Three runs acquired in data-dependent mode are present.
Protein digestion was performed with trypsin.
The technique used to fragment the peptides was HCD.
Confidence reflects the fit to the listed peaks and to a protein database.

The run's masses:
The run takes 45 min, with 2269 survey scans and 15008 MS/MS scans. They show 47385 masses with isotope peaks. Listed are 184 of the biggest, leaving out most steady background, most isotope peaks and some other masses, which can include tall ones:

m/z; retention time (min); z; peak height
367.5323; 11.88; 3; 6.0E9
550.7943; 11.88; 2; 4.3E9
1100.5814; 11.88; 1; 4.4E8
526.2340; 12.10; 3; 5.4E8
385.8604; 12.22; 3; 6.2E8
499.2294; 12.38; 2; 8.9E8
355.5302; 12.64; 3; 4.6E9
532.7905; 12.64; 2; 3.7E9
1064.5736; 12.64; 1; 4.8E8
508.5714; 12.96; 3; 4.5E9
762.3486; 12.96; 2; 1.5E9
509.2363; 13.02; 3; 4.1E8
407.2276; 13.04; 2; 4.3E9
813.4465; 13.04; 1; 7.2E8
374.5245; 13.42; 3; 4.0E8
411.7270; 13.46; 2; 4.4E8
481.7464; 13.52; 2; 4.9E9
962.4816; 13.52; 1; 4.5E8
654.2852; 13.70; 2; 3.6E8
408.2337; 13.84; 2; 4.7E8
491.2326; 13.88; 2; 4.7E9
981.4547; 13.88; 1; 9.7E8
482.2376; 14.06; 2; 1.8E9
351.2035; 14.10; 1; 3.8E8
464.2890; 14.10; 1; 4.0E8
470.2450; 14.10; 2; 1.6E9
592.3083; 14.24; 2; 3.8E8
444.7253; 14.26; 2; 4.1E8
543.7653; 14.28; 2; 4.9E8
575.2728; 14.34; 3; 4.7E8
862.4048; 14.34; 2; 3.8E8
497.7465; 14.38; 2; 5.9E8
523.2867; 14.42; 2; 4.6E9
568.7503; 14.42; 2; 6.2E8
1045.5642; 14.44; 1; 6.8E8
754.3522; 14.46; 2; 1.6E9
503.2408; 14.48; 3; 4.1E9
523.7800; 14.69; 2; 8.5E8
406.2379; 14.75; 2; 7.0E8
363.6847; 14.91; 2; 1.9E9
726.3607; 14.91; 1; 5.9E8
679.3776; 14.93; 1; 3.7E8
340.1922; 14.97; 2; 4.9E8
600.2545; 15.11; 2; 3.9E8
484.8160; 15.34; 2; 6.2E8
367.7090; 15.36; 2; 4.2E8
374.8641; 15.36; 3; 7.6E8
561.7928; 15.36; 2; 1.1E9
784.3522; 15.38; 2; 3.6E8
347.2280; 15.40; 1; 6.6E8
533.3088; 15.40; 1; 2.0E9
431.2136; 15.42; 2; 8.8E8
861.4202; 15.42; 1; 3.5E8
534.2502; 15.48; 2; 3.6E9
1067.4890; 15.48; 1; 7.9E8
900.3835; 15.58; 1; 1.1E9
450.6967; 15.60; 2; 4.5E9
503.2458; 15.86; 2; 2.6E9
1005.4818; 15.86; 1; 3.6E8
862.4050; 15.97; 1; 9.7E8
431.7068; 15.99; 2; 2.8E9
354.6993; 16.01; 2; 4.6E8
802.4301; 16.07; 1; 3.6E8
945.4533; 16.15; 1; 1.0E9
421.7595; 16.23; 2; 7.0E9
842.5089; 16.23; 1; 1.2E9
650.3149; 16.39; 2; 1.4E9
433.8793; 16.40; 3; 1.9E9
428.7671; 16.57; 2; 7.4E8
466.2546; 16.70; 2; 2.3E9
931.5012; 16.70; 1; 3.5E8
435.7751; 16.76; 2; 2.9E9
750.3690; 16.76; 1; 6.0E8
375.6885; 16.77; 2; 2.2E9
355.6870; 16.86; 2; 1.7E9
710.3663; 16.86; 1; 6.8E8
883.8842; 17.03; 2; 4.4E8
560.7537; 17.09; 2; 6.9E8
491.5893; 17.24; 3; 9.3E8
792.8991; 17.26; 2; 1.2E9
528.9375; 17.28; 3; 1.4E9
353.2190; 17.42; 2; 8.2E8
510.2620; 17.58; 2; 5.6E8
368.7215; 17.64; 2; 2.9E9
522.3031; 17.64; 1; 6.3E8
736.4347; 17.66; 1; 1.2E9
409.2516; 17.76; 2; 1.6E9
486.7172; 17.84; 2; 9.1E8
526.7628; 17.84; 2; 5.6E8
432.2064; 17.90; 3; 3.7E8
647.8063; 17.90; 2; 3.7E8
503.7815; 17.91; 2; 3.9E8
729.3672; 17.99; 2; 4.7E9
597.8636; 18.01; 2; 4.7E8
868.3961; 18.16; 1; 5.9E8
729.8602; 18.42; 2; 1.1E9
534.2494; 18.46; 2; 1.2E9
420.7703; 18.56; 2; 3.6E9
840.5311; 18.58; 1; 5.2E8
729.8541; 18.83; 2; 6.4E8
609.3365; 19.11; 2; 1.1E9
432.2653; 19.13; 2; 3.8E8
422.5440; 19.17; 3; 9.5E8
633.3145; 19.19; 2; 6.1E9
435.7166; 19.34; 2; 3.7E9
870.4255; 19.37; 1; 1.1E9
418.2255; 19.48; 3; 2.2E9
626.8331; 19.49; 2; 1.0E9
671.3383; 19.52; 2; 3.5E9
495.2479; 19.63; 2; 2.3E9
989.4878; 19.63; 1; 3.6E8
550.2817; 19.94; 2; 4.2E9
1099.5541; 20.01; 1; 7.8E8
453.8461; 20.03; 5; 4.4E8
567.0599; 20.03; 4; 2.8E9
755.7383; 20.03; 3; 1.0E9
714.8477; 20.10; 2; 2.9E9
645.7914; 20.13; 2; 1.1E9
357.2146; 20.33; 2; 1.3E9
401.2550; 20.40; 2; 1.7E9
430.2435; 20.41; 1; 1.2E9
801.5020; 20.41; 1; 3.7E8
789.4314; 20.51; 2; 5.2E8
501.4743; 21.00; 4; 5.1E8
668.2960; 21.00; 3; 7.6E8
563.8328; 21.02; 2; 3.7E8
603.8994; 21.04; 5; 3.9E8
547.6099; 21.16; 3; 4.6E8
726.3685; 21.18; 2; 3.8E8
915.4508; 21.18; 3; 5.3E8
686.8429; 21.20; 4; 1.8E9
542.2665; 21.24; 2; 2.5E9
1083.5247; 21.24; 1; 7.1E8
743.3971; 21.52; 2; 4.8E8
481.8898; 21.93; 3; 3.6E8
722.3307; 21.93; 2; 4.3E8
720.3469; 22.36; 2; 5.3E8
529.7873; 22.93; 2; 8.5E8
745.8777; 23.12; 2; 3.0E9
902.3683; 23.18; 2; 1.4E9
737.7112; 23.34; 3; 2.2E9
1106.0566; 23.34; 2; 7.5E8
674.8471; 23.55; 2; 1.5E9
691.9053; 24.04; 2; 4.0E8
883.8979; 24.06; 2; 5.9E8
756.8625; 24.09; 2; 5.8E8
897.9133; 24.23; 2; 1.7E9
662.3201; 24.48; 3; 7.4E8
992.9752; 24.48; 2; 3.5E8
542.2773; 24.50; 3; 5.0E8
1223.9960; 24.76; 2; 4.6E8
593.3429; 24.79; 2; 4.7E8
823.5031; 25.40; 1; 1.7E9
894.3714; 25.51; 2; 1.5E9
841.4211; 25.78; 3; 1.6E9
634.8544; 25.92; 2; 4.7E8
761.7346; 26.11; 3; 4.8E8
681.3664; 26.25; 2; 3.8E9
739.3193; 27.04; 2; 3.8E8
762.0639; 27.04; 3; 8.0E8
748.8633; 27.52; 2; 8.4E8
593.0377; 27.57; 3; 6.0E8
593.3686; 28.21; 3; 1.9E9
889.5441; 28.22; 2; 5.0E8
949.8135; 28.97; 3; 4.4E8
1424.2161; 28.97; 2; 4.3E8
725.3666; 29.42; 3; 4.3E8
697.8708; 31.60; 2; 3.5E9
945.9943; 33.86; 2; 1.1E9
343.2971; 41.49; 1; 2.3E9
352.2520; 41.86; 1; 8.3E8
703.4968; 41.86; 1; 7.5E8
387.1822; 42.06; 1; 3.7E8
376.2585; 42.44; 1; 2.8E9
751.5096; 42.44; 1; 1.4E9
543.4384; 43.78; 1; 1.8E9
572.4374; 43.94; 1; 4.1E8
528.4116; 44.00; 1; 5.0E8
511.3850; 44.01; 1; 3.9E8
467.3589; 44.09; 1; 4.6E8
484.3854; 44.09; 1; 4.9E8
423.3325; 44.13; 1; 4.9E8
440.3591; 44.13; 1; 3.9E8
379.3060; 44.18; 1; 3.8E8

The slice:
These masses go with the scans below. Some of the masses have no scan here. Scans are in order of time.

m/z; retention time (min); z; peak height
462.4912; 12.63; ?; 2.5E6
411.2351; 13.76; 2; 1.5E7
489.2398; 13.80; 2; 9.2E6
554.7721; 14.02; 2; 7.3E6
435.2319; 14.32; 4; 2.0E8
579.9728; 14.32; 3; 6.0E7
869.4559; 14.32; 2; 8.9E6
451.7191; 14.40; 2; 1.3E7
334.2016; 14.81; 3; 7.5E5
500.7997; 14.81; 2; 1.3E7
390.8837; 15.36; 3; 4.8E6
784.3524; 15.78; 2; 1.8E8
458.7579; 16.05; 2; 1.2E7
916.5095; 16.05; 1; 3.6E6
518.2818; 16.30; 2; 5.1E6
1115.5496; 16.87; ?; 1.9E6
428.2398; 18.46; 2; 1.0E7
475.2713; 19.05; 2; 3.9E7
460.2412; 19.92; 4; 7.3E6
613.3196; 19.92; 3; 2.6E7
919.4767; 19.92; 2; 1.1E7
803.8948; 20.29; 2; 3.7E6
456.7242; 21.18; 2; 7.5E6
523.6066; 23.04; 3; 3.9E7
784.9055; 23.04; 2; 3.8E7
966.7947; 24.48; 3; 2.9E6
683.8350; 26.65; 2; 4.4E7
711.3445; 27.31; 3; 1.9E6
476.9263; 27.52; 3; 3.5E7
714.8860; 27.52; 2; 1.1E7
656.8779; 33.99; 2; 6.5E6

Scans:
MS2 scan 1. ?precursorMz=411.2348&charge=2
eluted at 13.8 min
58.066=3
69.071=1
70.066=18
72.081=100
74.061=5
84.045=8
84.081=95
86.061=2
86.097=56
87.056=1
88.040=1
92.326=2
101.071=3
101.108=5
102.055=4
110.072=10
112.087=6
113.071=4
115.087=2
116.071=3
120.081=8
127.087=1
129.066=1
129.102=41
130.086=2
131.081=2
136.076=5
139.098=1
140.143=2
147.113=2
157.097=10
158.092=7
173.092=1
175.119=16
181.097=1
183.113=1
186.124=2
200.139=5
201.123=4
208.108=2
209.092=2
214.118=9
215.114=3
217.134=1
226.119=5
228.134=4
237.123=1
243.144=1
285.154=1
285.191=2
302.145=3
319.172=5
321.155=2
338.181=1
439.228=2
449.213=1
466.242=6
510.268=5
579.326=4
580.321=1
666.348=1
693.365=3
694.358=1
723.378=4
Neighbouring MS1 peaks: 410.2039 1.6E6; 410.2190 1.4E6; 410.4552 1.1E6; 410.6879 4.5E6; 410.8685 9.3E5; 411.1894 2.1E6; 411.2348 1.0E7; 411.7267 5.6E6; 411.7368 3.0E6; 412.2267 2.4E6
Match: KNIFSGR [0.99]
Peak identities: 84.081 (immonium K-NH3); 86.097 (immonium L/I); 87.056 (immonium N); 101.108 (a1); 112.087 (immonium R-NH3); 120.081 (immonium F); 158.092 (y1-NH3); 175.119 (y1); 215.114 (y2-NH3); 226.119 (b2-NH3); 243.144 (b2); 302.145 (y3-NH3); 319.172 (y3); 338.181 (y6-H2O 2+); 449.213 (y4-NH3); 466.242 (y4); 579.326 (y5); 693.365 (y6)
Another precursor seems to contribute: VGGVATYR, charge 2, m/z 411.73; its peaks: 157.097 (b2); 214.118 (b3); 439.228 (y3); 510.268 (y4); 723.378 (y7)

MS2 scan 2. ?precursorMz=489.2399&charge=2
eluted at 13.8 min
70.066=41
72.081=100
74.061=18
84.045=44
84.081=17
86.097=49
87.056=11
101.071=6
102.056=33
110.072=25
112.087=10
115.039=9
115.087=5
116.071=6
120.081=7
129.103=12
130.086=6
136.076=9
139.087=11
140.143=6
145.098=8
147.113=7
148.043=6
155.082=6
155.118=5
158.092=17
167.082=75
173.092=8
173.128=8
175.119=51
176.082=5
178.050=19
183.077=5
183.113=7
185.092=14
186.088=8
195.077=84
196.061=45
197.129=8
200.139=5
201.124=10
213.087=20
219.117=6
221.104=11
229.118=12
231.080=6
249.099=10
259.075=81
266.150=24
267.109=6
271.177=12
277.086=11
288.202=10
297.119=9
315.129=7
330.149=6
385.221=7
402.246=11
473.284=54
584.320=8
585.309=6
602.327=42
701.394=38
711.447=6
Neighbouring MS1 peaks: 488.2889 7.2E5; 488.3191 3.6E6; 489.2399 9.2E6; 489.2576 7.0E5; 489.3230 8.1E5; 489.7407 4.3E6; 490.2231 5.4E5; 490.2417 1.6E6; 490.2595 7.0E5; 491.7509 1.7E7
Match: EM[+15.9949]VEANLR [0.99]
Peak identities: 72.081 (immonium V); 84.045 (immonium E-H2O); 86.097 (immonium L/I); 87.056 (immonium N); 102.056 (a1); 112.087 (immonium R-NH3); 158.092 (y1-NH3); 175.119 (y1); 186.088 (internal AN); 201.124 (internal VE-CO); 213.087 (b2-CH4SO); 229.118 (internal VE); 259.075 (b2-H2O); 271.177 (y2-NH3); 277.086 (b2); 288.202 (y2); 297.119 (internal EAN-H2O); 315.129 (internal EAN); 385.221 (y3-NH3); 402.246 (y3); 473.284 (y4); 584.320 (y5-H2O); 602.327 (y5); 701.394 (y6)

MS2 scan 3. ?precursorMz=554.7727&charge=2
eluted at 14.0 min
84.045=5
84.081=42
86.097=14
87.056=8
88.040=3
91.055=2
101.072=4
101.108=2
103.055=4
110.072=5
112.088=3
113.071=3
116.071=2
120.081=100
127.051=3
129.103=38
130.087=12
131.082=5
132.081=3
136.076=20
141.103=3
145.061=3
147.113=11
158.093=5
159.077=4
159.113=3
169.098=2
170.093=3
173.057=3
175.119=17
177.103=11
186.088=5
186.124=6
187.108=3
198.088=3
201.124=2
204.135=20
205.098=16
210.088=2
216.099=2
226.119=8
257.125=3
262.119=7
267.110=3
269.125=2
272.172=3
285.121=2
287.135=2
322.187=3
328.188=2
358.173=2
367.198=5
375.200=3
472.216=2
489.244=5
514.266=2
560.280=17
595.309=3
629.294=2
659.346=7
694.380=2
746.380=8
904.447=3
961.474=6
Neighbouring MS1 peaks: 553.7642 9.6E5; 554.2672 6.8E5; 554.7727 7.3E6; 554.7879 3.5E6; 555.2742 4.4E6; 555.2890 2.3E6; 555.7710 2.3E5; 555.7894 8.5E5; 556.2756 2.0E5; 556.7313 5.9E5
Match: FGGTSVANAER [0.99]
Peak identities: 84.045 (immonium E-H2O); 87.056 (immonium N); 112.088 (immonium R-NH3); 120.081 (immonium F); 131.082 (internal GT-CO); 158.093 (y1-NH3); 159.077 (internal GT); 159.113 (internal SV-CO); 169.098 (internal SV-H2O); 175.119 (y1); 177.103 (a2); 186.088 (internal AN); 187.108 (internal SV); 198.088 (internal GGT-H2O); 205.098 (b2); 216.099 (internal GGT); 257.125 (internal ANA); 262.119 (b3); 287.135 (y2-NH3); 358.173 (y3-NH3); 375.200 (y3); 472.216 (y4-NH3); 489.244 (y4); 560.280 (y5); 659.346 (y6); 746.380 (y7); 904.447 (y9); 961.474 (y10)
Another precursor seems to contribute: DGNKVDLYGK, charge 2, m/z 554.78; its peaks: 147.113 (y1); 173.057 (b2); 204.135 (y2); 367.198 (y3); 514.266 (b5); 595.309 (y5); 629.294 (b6); 694.380 (y6)

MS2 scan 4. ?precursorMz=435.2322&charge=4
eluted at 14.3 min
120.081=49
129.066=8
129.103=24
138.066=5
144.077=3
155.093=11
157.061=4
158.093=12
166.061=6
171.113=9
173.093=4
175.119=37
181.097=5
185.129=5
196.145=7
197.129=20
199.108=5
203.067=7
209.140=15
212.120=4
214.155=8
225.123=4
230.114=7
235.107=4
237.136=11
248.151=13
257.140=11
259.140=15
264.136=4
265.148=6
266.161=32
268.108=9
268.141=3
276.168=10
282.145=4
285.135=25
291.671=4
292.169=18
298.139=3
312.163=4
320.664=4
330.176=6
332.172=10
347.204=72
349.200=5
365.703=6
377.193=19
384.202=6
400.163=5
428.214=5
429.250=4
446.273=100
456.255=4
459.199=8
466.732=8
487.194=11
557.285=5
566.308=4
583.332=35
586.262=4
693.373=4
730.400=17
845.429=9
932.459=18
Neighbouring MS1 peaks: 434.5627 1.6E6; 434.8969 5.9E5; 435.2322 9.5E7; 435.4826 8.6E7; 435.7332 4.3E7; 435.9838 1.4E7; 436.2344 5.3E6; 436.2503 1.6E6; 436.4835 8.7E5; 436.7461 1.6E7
Match: HKPTTQISDFHVATR [0.98]
Peak identities: 120.081 (immonium F); 158.093 (y1-NH3); 171.113 (internal VA); 173.093 (internal AT); 175.119 (y1); 181.097 (internal PT-H2O); 199.108 (internal PT); 203.067 (internal SD); 209.140 (internal HV-CO); 230.114 (internal TQ); 237.136 (internal HV); 248.151 (b2-H2O); 257.140 (internal FH-CO); 259.140 (y2-NH3); 266.161 (b2); 276.168 (y2); 285.135 (internal FH); 292.169 (y5 2+); 330.176 (y3-NH3); 347.204 (y3); 365.703 (y6 2+); 384.202 (internal FHV); 400.163 (internal DFH); 428.214 (internal PTTQ); 429.250 (y4-NH3); 446.273 (y4); 466.732 (y8 2+); 487.194 (internal SDFH); 566.308 (y5-NH3); 583.332 (y5); 693.373 (b6); 730.400 (y6); 845.429 (y7); 932.459 (y8)

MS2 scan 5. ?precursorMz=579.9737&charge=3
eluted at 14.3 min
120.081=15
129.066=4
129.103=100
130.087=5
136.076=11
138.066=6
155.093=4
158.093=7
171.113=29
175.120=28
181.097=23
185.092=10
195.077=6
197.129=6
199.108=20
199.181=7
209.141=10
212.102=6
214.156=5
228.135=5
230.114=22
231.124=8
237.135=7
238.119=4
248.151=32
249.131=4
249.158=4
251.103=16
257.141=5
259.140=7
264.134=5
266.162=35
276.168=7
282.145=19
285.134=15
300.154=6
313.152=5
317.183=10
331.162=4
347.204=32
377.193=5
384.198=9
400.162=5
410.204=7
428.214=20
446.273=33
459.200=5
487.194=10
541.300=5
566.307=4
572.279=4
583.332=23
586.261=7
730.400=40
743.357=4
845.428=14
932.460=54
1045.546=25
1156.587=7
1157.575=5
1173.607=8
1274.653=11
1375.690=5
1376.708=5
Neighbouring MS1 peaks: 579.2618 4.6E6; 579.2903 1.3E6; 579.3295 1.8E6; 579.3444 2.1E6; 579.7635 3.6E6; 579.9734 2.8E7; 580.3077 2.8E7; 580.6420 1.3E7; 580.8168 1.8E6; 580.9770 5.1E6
Same neutral mass as scan 4, in a different charge state and at about the same time. Recurring here: that scan's y1, y2, y3, y4, y5, y6, y7 and y8.
Match: HKPTTQISDFHVATR [0.98]
Peak identities: 120.081 (immonium F); 158.093 (y1-NH3); 171.113 (internal VA); 175.120 (y1); 181.097 (internal PT-H2O); 199.108 (internal PT); 209.141 (internal HV-CO); 212.102 (internal TQ-H2O); 230.114 (internal TQ); 237.135 (internal HV); 248.151 (b2-H2O); 257.141 (internal FH-CO); 259.140 (y2-NH3); 266.162 (b2); 276.168 (y2); 282.145 (internal PTT-H2O); 285.134 (internal FH); 300.154 (internal PTT); 313.152 (internal TTQ-H2O); 331.162 (internal TTQ); 347.204 (y3); 400.162 (internal DFH); 428.214 (internal PTTQ); 446.273 (y4); 487.194 (internal SDFH); 541.300 (internal PTTQI); 566.307 (y5-NH3); 583.332 (y5); 730.400 (y6); 845.428 (y7); 932.460 (y8); 1045.546 (y9); 1156.587 (y10-NH3); 1173.607 (y10); 1274.653 (y11); 1375.690 (y12)

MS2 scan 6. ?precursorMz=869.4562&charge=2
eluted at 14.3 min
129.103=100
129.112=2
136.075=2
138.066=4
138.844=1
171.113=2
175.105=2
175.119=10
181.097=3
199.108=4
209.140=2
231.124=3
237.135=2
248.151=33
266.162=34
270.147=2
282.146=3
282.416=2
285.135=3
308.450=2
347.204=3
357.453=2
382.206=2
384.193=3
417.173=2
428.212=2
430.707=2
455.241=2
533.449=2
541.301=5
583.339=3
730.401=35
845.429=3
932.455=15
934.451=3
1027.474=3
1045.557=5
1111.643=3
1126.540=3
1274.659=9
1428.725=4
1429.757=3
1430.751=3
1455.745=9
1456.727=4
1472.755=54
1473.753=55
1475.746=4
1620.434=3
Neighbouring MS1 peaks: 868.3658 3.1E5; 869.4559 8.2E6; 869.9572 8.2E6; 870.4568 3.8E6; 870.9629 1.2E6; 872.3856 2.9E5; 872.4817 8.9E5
Same neutral mass as scan 5, in a different charge state and at about the same time. Shared peaks include that scan's y1, y3, y5, y6, y7, y8, y9 and y11.
Match: HKPTTQISDFHVATR [0.98]
Peak identities: 171.113 (internal VA); 175.119 (y1); 181.097 (internal PT-H2O); 199.108 (internal PT); 209.140 (internal HV-CO); 237.135 (internal HV); 248.151 (b2-H2O); 266.162 (b2); 285.135 (internal FH); 347.204 (y3); 428.212 (internal PTTQ); 455.241 (internal FHVA); 541.301 (internal PTTQI); 583.339 (y5); 730.401 (y6); 845.429 (y7); 932.455 (y8); 1045.557 (y9); 1274.659 (y11); 1455.745 (y13-NH3); 1472.755 (y13); 1473.753 (y13 13C)

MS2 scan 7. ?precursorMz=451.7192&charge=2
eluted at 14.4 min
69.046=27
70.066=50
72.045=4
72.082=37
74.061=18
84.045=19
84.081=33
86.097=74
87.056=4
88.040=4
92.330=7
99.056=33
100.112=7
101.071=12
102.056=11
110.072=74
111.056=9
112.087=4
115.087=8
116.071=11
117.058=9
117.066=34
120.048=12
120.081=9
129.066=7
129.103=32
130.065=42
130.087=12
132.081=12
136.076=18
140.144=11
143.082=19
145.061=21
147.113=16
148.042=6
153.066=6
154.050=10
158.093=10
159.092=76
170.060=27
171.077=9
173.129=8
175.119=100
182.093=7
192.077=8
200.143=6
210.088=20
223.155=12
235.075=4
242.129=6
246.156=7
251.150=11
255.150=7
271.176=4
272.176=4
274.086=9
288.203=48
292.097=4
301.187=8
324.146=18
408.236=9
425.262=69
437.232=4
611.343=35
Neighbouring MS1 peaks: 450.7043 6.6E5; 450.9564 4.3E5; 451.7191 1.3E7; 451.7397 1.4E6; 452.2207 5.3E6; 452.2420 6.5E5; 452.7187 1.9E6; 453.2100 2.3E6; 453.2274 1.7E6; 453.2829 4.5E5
Match: GSM[+15.9949]WHIR [0.98]
Peak identities: 86.097 (immonium L/I); 110.072 (immonium H); 112.087 (immonium R-NH3); 117.066 (a2); 145.061 (b2); 158.093 (y1-NH3); 159.092 (immonium W); 175.119 (y1); 223.155 (internal HI-CO); 235.075 (internal SM[+15.9949]); 251.150 (internal HI); 271.176 (y2-NH3); 274.086 (b3-H2O); 288.203 (y2); 292.097 (b3); 324.146 (internal WH); 408.236 (y3-NH3); 425.262 (y3); 437.232 (internal WHI); 611.343 (y4)

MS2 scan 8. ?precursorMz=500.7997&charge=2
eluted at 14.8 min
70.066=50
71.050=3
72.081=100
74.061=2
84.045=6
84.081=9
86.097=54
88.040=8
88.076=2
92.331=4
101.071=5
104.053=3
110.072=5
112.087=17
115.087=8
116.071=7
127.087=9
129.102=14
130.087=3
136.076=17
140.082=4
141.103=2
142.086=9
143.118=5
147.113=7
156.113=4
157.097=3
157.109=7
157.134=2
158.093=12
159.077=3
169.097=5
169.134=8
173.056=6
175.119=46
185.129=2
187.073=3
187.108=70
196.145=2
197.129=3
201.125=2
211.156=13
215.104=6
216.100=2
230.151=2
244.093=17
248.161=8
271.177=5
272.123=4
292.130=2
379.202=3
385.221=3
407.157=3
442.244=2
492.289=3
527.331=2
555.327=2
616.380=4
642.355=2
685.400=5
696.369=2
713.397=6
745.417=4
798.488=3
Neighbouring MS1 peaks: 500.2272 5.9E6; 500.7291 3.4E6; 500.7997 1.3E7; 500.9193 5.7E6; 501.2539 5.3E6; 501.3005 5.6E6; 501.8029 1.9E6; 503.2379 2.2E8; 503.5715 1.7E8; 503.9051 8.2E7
Match: RVEGISALR [0.99]
Peak identities: 72.081 (immonium V); 84.045 (immonium E-H2O); 86.097 (immonium L/I); 112.087 (immonium R-NH3); 157.109 (y1-H2O); 158.093 (y1-NH3); 175.119 (y1); 271.177 (y2-NH3); 385.221 (b3); 442.244 (b4); 492.289 (parent-NH3 2+); 527.331 (a5); 555.327 (b5); 616.380 (y6); 642.355 (b6); 685.400 (a7); 696.369 (b7-NH3); 713.397 (b7); 745.417 (y7)

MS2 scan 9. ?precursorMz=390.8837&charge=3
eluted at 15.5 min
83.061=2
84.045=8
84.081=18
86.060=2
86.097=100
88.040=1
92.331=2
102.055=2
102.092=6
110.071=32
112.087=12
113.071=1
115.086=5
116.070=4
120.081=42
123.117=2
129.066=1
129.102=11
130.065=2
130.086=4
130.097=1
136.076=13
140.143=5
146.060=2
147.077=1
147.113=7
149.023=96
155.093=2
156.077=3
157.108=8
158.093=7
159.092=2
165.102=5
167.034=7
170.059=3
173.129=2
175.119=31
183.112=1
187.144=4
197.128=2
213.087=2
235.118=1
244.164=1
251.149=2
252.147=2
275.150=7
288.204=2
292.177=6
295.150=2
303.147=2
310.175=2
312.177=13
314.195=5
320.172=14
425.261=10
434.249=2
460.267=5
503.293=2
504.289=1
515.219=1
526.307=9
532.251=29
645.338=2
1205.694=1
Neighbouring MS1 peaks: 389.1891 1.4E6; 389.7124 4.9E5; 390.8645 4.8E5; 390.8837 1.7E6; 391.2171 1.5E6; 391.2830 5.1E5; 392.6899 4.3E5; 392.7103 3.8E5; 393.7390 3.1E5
Match: RYPDLTLHR [0.99]
Peak identities: 86.097 (immonium L/I); 88.040 (immonium D); 110.071 (immonium H); 112.087 (immonium R-NH3); 136.076 (immonium Y); 157.108 (y1-H2O); 158.093 (y1-NH3); 175.119 (y1); 213.087 (internal PD); 251.149 (internal LH); 252.147 (y6 3+); 292.177 (a2); 295.150 (y2-NH3); 303.147 (b2-NH3); 312.177 (y2); 320.172 (b2); 425.261 (y3); 515.219 (b4-NH3); 526.307 (y4); 532.251 (b4); 645.338 (b5)

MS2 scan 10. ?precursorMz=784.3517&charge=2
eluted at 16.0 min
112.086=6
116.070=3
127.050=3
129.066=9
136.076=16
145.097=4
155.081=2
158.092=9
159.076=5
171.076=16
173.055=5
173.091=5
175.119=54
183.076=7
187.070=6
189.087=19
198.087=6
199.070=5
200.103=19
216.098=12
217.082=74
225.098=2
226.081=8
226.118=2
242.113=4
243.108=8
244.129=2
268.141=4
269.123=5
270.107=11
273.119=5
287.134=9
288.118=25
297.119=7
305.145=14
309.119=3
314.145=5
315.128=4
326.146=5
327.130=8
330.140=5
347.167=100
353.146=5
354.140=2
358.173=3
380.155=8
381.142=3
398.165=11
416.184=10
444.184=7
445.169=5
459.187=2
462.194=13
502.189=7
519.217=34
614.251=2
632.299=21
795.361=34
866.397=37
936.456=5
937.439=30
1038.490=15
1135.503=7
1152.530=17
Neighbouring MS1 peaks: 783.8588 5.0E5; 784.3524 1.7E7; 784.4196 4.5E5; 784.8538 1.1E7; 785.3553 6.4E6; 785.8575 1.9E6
Match: no confident match

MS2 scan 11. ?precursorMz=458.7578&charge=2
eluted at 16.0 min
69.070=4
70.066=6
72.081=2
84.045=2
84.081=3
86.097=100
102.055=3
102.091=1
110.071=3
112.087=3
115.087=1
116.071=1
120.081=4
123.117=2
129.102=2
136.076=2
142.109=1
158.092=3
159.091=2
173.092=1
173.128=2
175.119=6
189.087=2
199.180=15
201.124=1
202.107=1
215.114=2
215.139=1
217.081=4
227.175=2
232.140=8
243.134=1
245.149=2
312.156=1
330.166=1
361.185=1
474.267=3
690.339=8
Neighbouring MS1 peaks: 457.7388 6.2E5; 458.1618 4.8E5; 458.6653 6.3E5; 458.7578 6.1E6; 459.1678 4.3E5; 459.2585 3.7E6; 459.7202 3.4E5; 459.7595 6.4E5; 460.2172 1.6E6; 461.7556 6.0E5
Match: ILSEIEGR [0.99]
Peak identities: 84.045 (immonium E-H2O); 86.097 (immonium L/I); 102.055 (immonium E); 112.087 (immonium R-NH3); 158.092 (y1-NH3); 173.128 (internal LS-CO); 175.119 (y1); 189.087 (internal SE-CO); 199.180 (a2); 201.124 (internal LS); 215.114 (y2-NH3); 215.139 (internal EI-CO); 217.081 (internal SE); 227.175 (b2); 232.140 (y2); 243.134 (internal EI); 312.156 (internal LSE-H2O); 330.166 (internal LSE); 361.185 (y3); 474.267 (y4); 690.339 (y6)

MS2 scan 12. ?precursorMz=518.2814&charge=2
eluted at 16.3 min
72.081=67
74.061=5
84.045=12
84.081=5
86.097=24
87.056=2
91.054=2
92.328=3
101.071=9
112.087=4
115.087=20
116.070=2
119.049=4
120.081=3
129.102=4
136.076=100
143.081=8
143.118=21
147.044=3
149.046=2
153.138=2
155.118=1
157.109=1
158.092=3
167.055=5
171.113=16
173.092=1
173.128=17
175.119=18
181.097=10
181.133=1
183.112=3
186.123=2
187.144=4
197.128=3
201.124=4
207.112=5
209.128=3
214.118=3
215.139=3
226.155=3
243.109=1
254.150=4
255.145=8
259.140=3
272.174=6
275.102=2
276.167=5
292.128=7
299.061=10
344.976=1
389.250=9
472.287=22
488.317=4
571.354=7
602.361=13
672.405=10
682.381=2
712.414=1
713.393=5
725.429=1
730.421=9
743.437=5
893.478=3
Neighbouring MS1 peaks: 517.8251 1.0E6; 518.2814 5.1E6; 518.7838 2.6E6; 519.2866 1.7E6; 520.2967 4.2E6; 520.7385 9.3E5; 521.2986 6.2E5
Match: AAYQNVLTR [0.99]
Peak identities: 72.081 (immonium V); 74.061 (immonium T); 84.045 (immonium Q-NH3); 86.097 (immonium L/I); 87.056 (immonium N); 101.071 (immonium Q); 112.087 (immonium R-NH3); 115.087 (a2); 136.076 (immonium Y); 143.081 (b2); 157.109 (y1-H2O); 158.092 (y1-NH3); 175.119 (y1); 186.123 (internal NV-CO); 187.144 (internal LT-CO); 197.128 (internal LT-H2O); 214.118 (internal NV); 215.139 (internal LT); 243.109 (internal QN); 259.140 (y2-NH3); 276.167 (y2); 292.128 (internal YQ); 389.250 (y3); 488.317 (y4); 602.361 (y5); 712.414 (y6-H2O); 713.393 (y6-NH3); 730.421 (y6); 893.478 (y7)

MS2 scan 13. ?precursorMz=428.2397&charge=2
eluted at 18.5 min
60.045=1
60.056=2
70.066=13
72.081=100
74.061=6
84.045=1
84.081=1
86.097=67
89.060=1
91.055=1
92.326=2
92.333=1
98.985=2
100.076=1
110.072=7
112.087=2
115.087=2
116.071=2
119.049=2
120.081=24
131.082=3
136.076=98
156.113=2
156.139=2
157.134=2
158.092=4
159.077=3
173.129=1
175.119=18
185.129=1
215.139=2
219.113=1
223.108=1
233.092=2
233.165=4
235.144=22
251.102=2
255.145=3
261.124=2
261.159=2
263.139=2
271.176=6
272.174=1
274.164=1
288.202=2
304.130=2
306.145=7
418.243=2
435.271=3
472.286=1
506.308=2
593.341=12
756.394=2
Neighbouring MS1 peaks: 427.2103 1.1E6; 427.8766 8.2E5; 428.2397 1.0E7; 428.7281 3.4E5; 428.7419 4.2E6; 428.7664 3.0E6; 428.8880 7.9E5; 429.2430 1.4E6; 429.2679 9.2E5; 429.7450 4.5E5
Match: VYSAFIR [0.99]
Peak identities: 60.045 (immonium S); 72.081 (immonium V); 86.097 (immonium L/I); 112.087 (immonium R-NH3); 120.081 (immonium F); 131.082 (internal SA-CO); 136.076 (immonium Y); 158.092 (y1-NH3); 159.077 (internal SA); 175.119 (y1); 219.113 (internal AF); 223.108 (internal YS-CO); 233.092 (internal YS-H2O); 233.165 (internal FI-CO); 235.144 (a2); 251.102 (internal YS); 261.159 (internal FI); 263.139 (b2); 271.176 (y2-NH3); 288.202 (y2); 306.145 (internal SAF); 418.243 (y3-NH3); 435.271 (y3); 506.308 (y4); 593.341 (y5)

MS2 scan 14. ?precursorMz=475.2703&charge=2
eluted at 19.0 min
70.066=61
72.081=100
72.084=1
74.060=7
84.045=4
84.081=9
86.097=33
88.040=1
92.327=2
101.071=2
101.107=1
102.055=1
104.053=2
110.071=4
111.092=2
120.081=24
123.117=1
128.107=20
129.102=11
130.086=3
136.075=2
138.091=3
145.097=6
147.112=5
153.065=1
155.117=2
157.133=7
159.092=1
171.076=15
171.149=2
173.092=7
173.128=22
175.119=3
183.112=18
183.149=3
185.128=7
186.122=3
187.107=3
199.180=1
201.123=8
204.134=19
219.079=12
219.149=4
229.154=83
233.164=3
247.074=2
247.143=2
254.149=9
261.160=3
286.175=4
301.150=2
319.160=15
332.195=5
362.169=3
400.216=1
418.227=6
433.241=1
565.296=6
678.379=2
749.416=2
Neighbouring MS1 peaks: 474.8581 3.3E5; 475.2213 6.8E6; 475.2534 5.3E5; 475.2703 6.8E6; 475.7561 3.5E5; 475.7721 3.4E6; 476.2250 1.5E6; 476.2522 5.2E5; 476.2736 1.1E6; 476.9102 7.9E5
Match: VTALFVDGK [0.99]
Peak identities: 72.081 (immonium V); 74.060 (immonium T); 84.081 (immonium K-NH3); 86.097 (immonium L/I); 88.040 (immonium D); 101.107 (immonium K); 120.081 (immonium F); 129.102 (y1-H2O); 130.086 (y1-NH3); 145.097 (internal TA-CO); 147.112 (y1); 157.133 (internal AL-CO); 173.092 (internal TA); 173.128 (a2); 183.112 (b2-H2O); 185.128 (internal AL); 186.122 (y2-H2O); 187.107 (y2-NH3); 201.123 (b2); 204.134 (y2); 219.149 (internal FV-CO); 233.164 (internal LF-CO); 247.143 (internal FV); 254.149 (b3-H2O); 261.160 (internal LF); 286.175 (internal TAL); 301.150 (y3-H2O); 319.160 (y3); 332.195 (internal ALF); 362.169 (internal FVD); 400.216 (y4-H2O); 418.227 (y4); 433.241 (internal TALF); 565.296 (y5); 678.379 (y6); 749.416 (y7)

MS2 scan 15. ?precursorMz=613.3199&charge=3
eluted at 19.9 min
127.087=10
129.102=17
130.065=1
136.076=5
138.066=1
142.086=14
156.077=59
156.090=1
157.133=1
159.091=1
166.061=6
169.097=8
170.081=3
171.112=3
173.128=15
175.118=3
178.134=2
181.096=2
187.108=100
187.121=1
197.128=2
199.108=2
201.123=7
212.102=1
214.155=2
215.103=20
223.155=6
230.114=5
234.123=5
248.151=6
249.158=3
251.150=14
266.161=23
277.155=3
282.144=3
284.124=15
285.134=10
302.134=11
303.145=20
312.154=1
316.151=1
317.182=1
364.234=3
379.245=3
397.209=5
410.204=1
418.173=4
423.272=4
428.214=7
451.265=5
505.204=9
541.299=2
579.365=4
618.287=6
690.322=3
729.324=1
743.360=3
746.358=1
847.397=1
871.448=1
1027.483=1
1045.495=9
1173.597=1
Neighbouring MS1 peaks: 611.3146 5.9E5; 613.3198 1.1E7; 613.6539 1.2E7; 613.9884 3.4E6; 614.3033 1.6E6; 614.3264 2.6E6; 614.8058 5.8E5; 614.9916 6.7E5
Match: DVSLLHKPTTQISDFH [0.99]
Peak identities: 138.066 (y1-H2O); 156.077 (y1); 171.112 (internal PT-CO); 173.128 (internal SL-CO); 181.096 (internal PT-H2O); 187.108 (a2); 199.108 (internal PT); 201.123 (internal SL); 212.102 (internal TQ-H2O); 215.103 (b2); 223.155 (internal LH-CO); 230.114 (internal TQ); 251.150 (internal LH); 266.161 (internal HK); 284.124 (b3-H2O); 285.134 (y2-H2O); 302.134 (b3); 303.145 (y2); 316.151 (internal ISD); 364.234 (internal LLH); 379.245 (internal LHK); 397.209 (b4-H2O); 418.173 (y3); 428.214 (internal PTTQ); 451.265 (internal SLLH); 505.204 (y4); 541.299 (internal PTTQI); 618.287 (y5); 729.324 (y6-NH3); 847.397 (y7); 1027.483 (y9-H2O); 1045.495 (y9); 1173.597 (y10)

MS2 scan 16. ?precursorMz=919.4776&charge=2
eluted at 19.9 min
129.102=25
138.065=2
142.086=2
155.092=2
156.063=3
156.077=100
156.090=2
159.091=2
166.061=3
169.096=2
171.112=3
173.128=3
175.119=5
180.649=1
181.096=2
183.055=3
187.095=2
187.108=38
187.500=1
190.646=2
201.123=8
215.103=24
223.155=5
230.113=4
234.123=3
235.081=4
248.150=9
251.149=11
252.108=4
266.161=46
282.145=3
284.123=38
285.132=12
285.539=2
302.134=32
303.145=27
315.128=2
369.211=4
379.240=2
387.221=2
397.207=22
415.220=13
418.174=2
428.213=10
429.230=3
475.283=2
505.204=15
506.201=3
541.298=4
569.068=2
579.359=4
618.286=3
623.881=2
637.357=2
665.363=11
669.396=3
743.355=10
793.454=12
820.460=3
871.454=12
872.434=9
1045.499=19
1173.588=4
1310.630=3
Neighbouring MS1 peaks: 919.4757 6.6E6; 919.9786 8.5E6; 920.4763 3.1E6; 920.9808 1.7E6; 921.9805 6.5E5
The same neutral mass as scan 15, in a different charge state and at about the same time. Recurring here: that scan's b3, y1, y2, y3, y4, y5, y9 and y10.
Match: DVSLLHKPTTQISDFH [0.99]
Peak identities: 138.065 (y1-H2O); 156.077 (y1); 173.128 (internal SL-CO); 187.108 (a2); 201.123 (internal SL); 215.103 (b2); 223.155 (internal LH-CO); 230.113 (internal TQ); 251.149 (internal LH); 266.161 (internal HK); 284.123 (b3-H2O); 285.132 (y2-H2O); 302.134 (b3); 303.145 (y2); 387.221 (a4); 397.207 (b4-H2O); 415.220 (b4); 418.174 (y3); 428.213 (internal PTTQ); 505.204 (y4); 541.298 (internal PTTQI); 618.286 (y5); 665.363 (b6); 793.454 (b7); 1045.499 (y9); 1173.588 (y10); 1310.630 (y11)

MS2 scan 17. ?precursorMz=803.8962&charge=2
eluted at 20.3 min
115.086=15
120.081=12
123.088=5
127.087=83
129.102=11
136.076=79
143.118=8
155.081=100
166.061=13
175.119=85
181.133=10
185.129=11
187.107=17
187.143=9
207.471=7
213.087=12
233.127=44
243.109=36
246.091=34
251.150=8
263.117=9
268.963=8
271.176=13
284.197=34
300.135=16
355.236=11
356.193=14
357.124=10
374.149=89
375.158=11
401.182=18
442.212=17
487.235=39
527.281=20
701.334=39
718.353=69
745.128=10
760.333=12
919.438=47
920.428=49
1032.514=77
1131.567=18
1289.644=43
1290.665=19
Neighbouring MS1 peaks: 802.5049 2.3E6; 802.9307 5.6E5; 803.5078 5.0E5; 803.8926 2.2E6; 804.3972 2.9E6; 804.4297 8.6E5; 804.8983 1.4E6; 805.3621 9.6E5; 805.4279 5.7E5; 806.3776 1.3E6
Match: GPYGTVLSNPPYGER [0.75] or GPYGTVISNPPYGER [0.25]
I/L variants: identical fragment masses.
Peak identities, assuming the first: 127.087 (a2); 136.076 (immonium Y); 155.081 (b2); 175.119 (y1); 300.135 (b3-H2O); 701.334 (y6-NH3); 718.353 (y6); 919.438 (y8); 1032.514 (y9); 1131.567 (y10); 1289.644 (y12)

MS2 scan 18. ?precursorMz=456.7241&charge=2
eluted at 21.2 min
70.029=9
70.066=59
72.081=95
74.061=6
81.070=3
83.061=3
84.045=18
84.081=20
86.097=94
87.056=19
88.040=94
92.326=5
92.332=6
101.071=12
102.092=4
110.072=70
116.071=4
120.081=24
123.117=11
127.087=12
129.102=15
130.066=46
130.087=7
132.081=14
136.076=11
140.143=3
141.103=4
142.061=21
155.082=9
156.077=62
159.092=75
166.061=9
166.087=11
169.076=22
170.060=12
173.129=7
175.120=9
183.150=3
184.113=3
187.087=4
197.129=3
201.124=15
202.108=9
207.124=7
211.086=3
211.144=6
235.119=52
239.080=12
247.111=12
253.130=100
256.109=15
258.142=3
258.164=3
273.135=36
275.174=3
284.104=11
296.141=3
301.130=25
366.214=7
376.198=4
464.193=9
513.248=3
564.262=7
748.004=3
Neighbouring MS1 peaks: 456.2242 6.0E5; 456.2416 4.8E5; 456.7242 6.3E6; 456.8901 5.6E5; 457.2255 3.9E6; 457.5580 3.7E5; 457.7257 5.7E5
Match: unassigned

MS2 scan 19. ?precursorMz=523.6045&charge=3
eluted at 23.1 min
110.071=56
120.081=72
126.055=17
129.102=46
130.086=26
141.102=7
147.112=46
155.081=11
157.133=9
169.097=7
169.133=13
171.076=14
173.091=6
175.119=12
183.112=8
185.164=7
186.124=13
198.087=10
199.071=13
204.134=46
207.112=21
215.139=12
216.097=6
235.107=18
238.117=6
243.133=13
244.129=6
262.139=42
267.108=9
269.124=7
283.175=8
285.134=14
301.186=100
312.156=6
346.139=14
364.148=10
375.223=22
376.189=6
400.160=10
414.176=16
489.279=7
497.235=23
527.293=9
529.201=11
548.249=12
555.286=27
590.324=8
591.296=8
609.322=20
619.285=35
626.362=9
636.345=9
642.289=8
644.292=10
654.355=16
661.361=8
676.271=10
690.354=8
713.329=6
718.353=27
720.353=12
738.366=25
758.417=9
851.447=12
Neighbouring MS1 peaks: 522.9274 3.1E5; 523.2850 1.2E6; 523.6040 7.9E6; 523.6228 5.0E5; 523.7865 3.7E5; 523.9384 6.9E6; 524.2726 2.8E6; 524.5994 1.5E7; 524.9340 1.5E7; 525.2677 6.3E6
Match: KGM[+15.9949]ASGAVIESFLDK [0.99]
Peak identities: 120.081 (immonium F); 129.102 (y1-H2O); 130.086 (y1-NH3); 147.112 (y1); 169.097 (b2-NH3); 186.124 (b2); 198.087 (internal ASG-H2O); 216.097 (internal ASG); 244.129 (y2-H2O); 262.139 (y2); 346.139 (internal ESF-H2O); 364.148 (internal ESF); 375.223 (y3); 548.249 (b6); 555.286 (b7-CH4SO); 609.322 (y5); 619.285 (b7); 654.355 (b8-CH4SO); 690.354 (a8); 718.353 (b8); 720.353 (y6-H2O); 738.366 (y6); 851.447 (y7)

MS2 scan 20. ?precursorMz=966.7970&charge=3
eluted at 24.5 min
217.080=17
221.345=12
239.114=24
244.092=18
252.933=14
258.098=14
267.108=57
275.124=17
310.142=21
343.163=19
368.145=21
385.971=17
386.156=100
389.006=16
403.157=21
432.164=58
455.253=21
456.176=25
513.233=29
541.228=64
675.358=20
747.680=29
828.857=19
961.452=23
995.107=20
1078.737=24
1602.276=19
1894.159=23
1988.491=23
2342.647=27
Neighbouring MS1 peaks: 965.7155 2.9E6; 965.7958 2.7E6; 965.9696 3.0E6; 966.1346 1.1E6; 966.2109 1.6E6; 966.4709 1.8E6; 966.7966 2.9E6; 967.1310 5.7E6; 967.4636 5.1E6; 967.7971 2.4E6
Match: no peptide assigned

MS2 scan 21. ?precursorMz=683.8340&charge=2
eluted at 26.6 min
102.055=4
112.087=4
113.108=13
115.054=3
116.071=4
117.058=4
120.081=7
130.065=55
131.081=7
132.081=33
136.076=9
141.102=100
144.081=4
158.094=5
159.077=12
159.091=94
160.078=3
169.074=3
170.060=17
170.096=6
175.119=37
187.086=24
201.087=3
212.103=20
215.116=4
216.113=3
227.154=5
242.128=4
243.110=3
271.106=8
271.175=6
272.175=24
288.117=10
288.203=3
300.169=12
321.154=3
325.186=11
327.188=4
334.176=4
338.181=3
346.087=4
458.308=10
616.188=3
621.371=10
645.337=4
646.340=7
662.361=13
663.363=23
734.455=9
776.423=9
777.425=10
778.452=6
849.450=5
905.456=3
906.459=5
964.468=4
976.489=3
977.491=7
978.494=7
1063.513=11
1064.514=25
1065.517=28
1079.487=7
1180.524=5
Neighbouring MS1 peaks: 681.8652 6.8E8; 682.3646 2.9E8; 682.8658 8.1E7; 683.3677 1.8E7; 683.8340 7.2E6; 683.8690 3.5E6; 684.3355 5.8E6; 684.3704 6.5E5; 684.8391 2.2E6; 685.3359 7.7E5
Match: WTDDDLYGIIR [0.99]
Peak identities: 112.087 (immonium R-NH3); 136.076 (immonium Y); 158.094 (y1-NH3); 159.091 (immonium W); 175.119 (y1); 271.175 (y2-NH3); 288.203 (y2); 334.176 (internal LYG); 346.087 (internal DDD); 458.308 (y4); 621.371 (y5); 734.455 (y6)

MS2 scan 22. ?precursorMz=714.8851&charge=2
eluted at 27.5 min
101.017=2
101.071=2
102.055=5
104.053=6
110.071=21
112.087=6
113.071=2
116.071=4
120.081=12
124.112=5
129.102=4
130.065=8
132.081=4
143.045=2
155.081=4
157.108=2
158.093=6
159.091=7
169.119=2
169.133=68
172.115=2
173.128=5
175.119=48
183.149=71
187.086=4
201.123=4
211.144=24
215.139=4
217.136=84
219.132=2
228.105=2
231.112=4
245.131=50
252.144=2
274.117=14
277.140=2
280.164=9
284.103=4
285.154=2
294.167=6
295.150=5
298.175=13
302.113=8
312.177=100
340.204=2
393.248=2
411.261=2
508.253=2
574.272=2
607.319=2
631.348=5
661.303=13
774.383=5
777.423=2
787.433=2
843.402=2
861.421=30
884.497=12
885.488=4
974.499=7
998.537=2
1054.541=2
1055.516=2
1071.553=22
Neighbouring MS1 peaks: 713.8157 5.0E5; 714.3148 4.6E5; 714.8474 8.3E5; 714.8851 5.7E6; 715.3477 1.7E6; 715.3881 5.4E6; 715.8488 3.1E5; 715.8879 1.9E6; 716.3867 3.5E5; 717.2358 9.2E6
Match: LMLPISLSFDHR [0.99]
Peak identities: 104.053 (immonium M); 110.071 (immonium H); 112.087 (immonium R-NH3); 120.081 (immonium F); 157.108 (y1-H2O); 158.093 (y1-NH3); 173.128 (internal IS-CO); 175.119 (y1); 183.149 (internal LP-CO); 201.123 (internal IS); 211.144 (internal LP); 217.136 (a2); 245.131 (b2); 280.164 (internal PIS-H2O); 294.167 (y2-H2O); 295.150 (y2-NH3); 298.175 (internal PIS); 312.177 (y2); 340.204 (b3-H2O); 411.261 (internal LPIS); 574.272 (y4); 661.303 (y5); 774.383 (y6); 843.402 (y7-H2O); 861.421 (y7); 974.499 (y8); 1071.553 (y9)

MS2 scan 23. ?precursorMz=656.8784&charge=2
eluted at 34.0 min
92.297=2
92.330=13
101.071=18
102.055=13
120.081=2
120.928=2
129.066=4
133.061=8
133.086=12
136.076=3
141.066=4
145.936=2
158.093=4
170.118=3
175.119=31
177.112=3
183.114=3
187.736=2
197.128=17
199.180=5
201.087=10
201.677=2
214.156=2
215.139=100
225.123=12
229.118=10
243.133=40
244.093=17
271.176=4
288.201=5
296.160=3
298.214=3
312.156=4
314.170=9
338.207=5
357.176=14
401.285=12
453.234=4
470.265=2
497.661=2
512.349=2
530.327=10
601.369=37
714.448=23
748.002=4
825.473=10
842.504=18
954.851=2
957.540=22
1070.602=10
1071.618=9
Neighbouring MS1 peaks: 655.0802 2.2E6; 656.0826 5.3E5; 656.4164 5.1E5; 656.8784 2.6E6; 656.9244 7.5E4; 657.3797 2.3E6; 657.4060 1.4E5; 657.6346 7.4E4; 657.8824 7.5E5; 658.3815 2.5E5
Match: ELLDQIAELLR [0.99]
Peak identities: 101.071 (immonium Q); 102.055 (a1); 158.093 (y1-NH3); 175.119 (y1); 201.087 (internal AE); 215.139 (a2); 225.123 (b2-H2O); 229.118 (internal LD); 243.133 (b2); 244.093 (internal DQ); 271.176 (y2-NH3); 288.201 (y2); 296.160 (internal IAE-H2O); 314.170 (internal IAE); 338.207 (b3-H2O); 357.176 (internal LDQ); 401.285 (y3); 453.234 (b4-H2O); 470.265 (y8-H2O 2+); 530.327 (y4); 601.369 (y5); 714.448 (y6); 825.473 (y7-NH3); 842.504 (y7); 957.540 (y8); 1070.602 (y9)

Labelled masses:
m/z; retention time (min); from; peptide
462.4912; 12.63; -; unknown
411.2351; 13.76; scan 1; KNIFSGR
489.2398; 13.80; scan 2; EM[+15.9949]VEANLR
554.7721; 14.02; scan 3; FGGTSVANAER
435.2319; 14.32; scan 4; HKPTTQISDFHVATR
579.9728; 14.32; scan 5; HKPTTQISDFHVATR
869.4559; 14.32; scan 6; HKPTTQISDFHVATR
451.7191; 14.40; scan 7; GSM[+15.9949]WHIR
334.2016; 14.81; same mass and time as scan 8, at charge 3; RVEGISALR
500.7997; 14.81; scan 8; RVEGISALR
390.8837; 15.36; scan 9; RYPDLTLHR
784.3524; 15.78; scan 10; unknown
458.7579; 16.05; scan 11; ILSEIEGR
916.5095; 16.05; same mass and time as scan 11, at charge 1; ILSEIEGR
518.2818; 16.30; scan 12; AAYQNVLTR
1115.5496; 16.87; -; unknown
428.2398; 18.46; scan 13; VYSAFIR
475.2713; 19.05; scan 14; VTALFVDGK
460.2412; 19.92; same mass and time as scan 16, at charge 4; DVSLLHKPTTQISDFH
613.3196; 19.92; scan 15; DVSLLHKPTTQISDFH
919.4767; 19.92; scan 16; DVSLLHKPTTQISDFH
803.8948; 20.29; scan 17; GPYGTVLSNPPYGER (I or L uncertain)
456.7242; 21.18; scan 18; unknown
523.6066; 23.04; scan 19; KGM[+15.9949]ASGAVIESFLDK
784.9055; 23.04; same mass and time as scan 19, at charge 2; KGM[+15.9949]ASGAVIESFLDK
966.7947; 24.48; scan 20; unknown
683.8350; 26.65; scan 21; WTDDDLYGIIR
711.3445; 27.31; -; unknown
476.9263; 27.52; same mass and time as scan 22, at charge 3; LMLPISLSFDHR
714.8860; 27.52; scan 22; LMLPISLSFDHR
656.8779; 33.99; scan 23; ELLDQIAELLR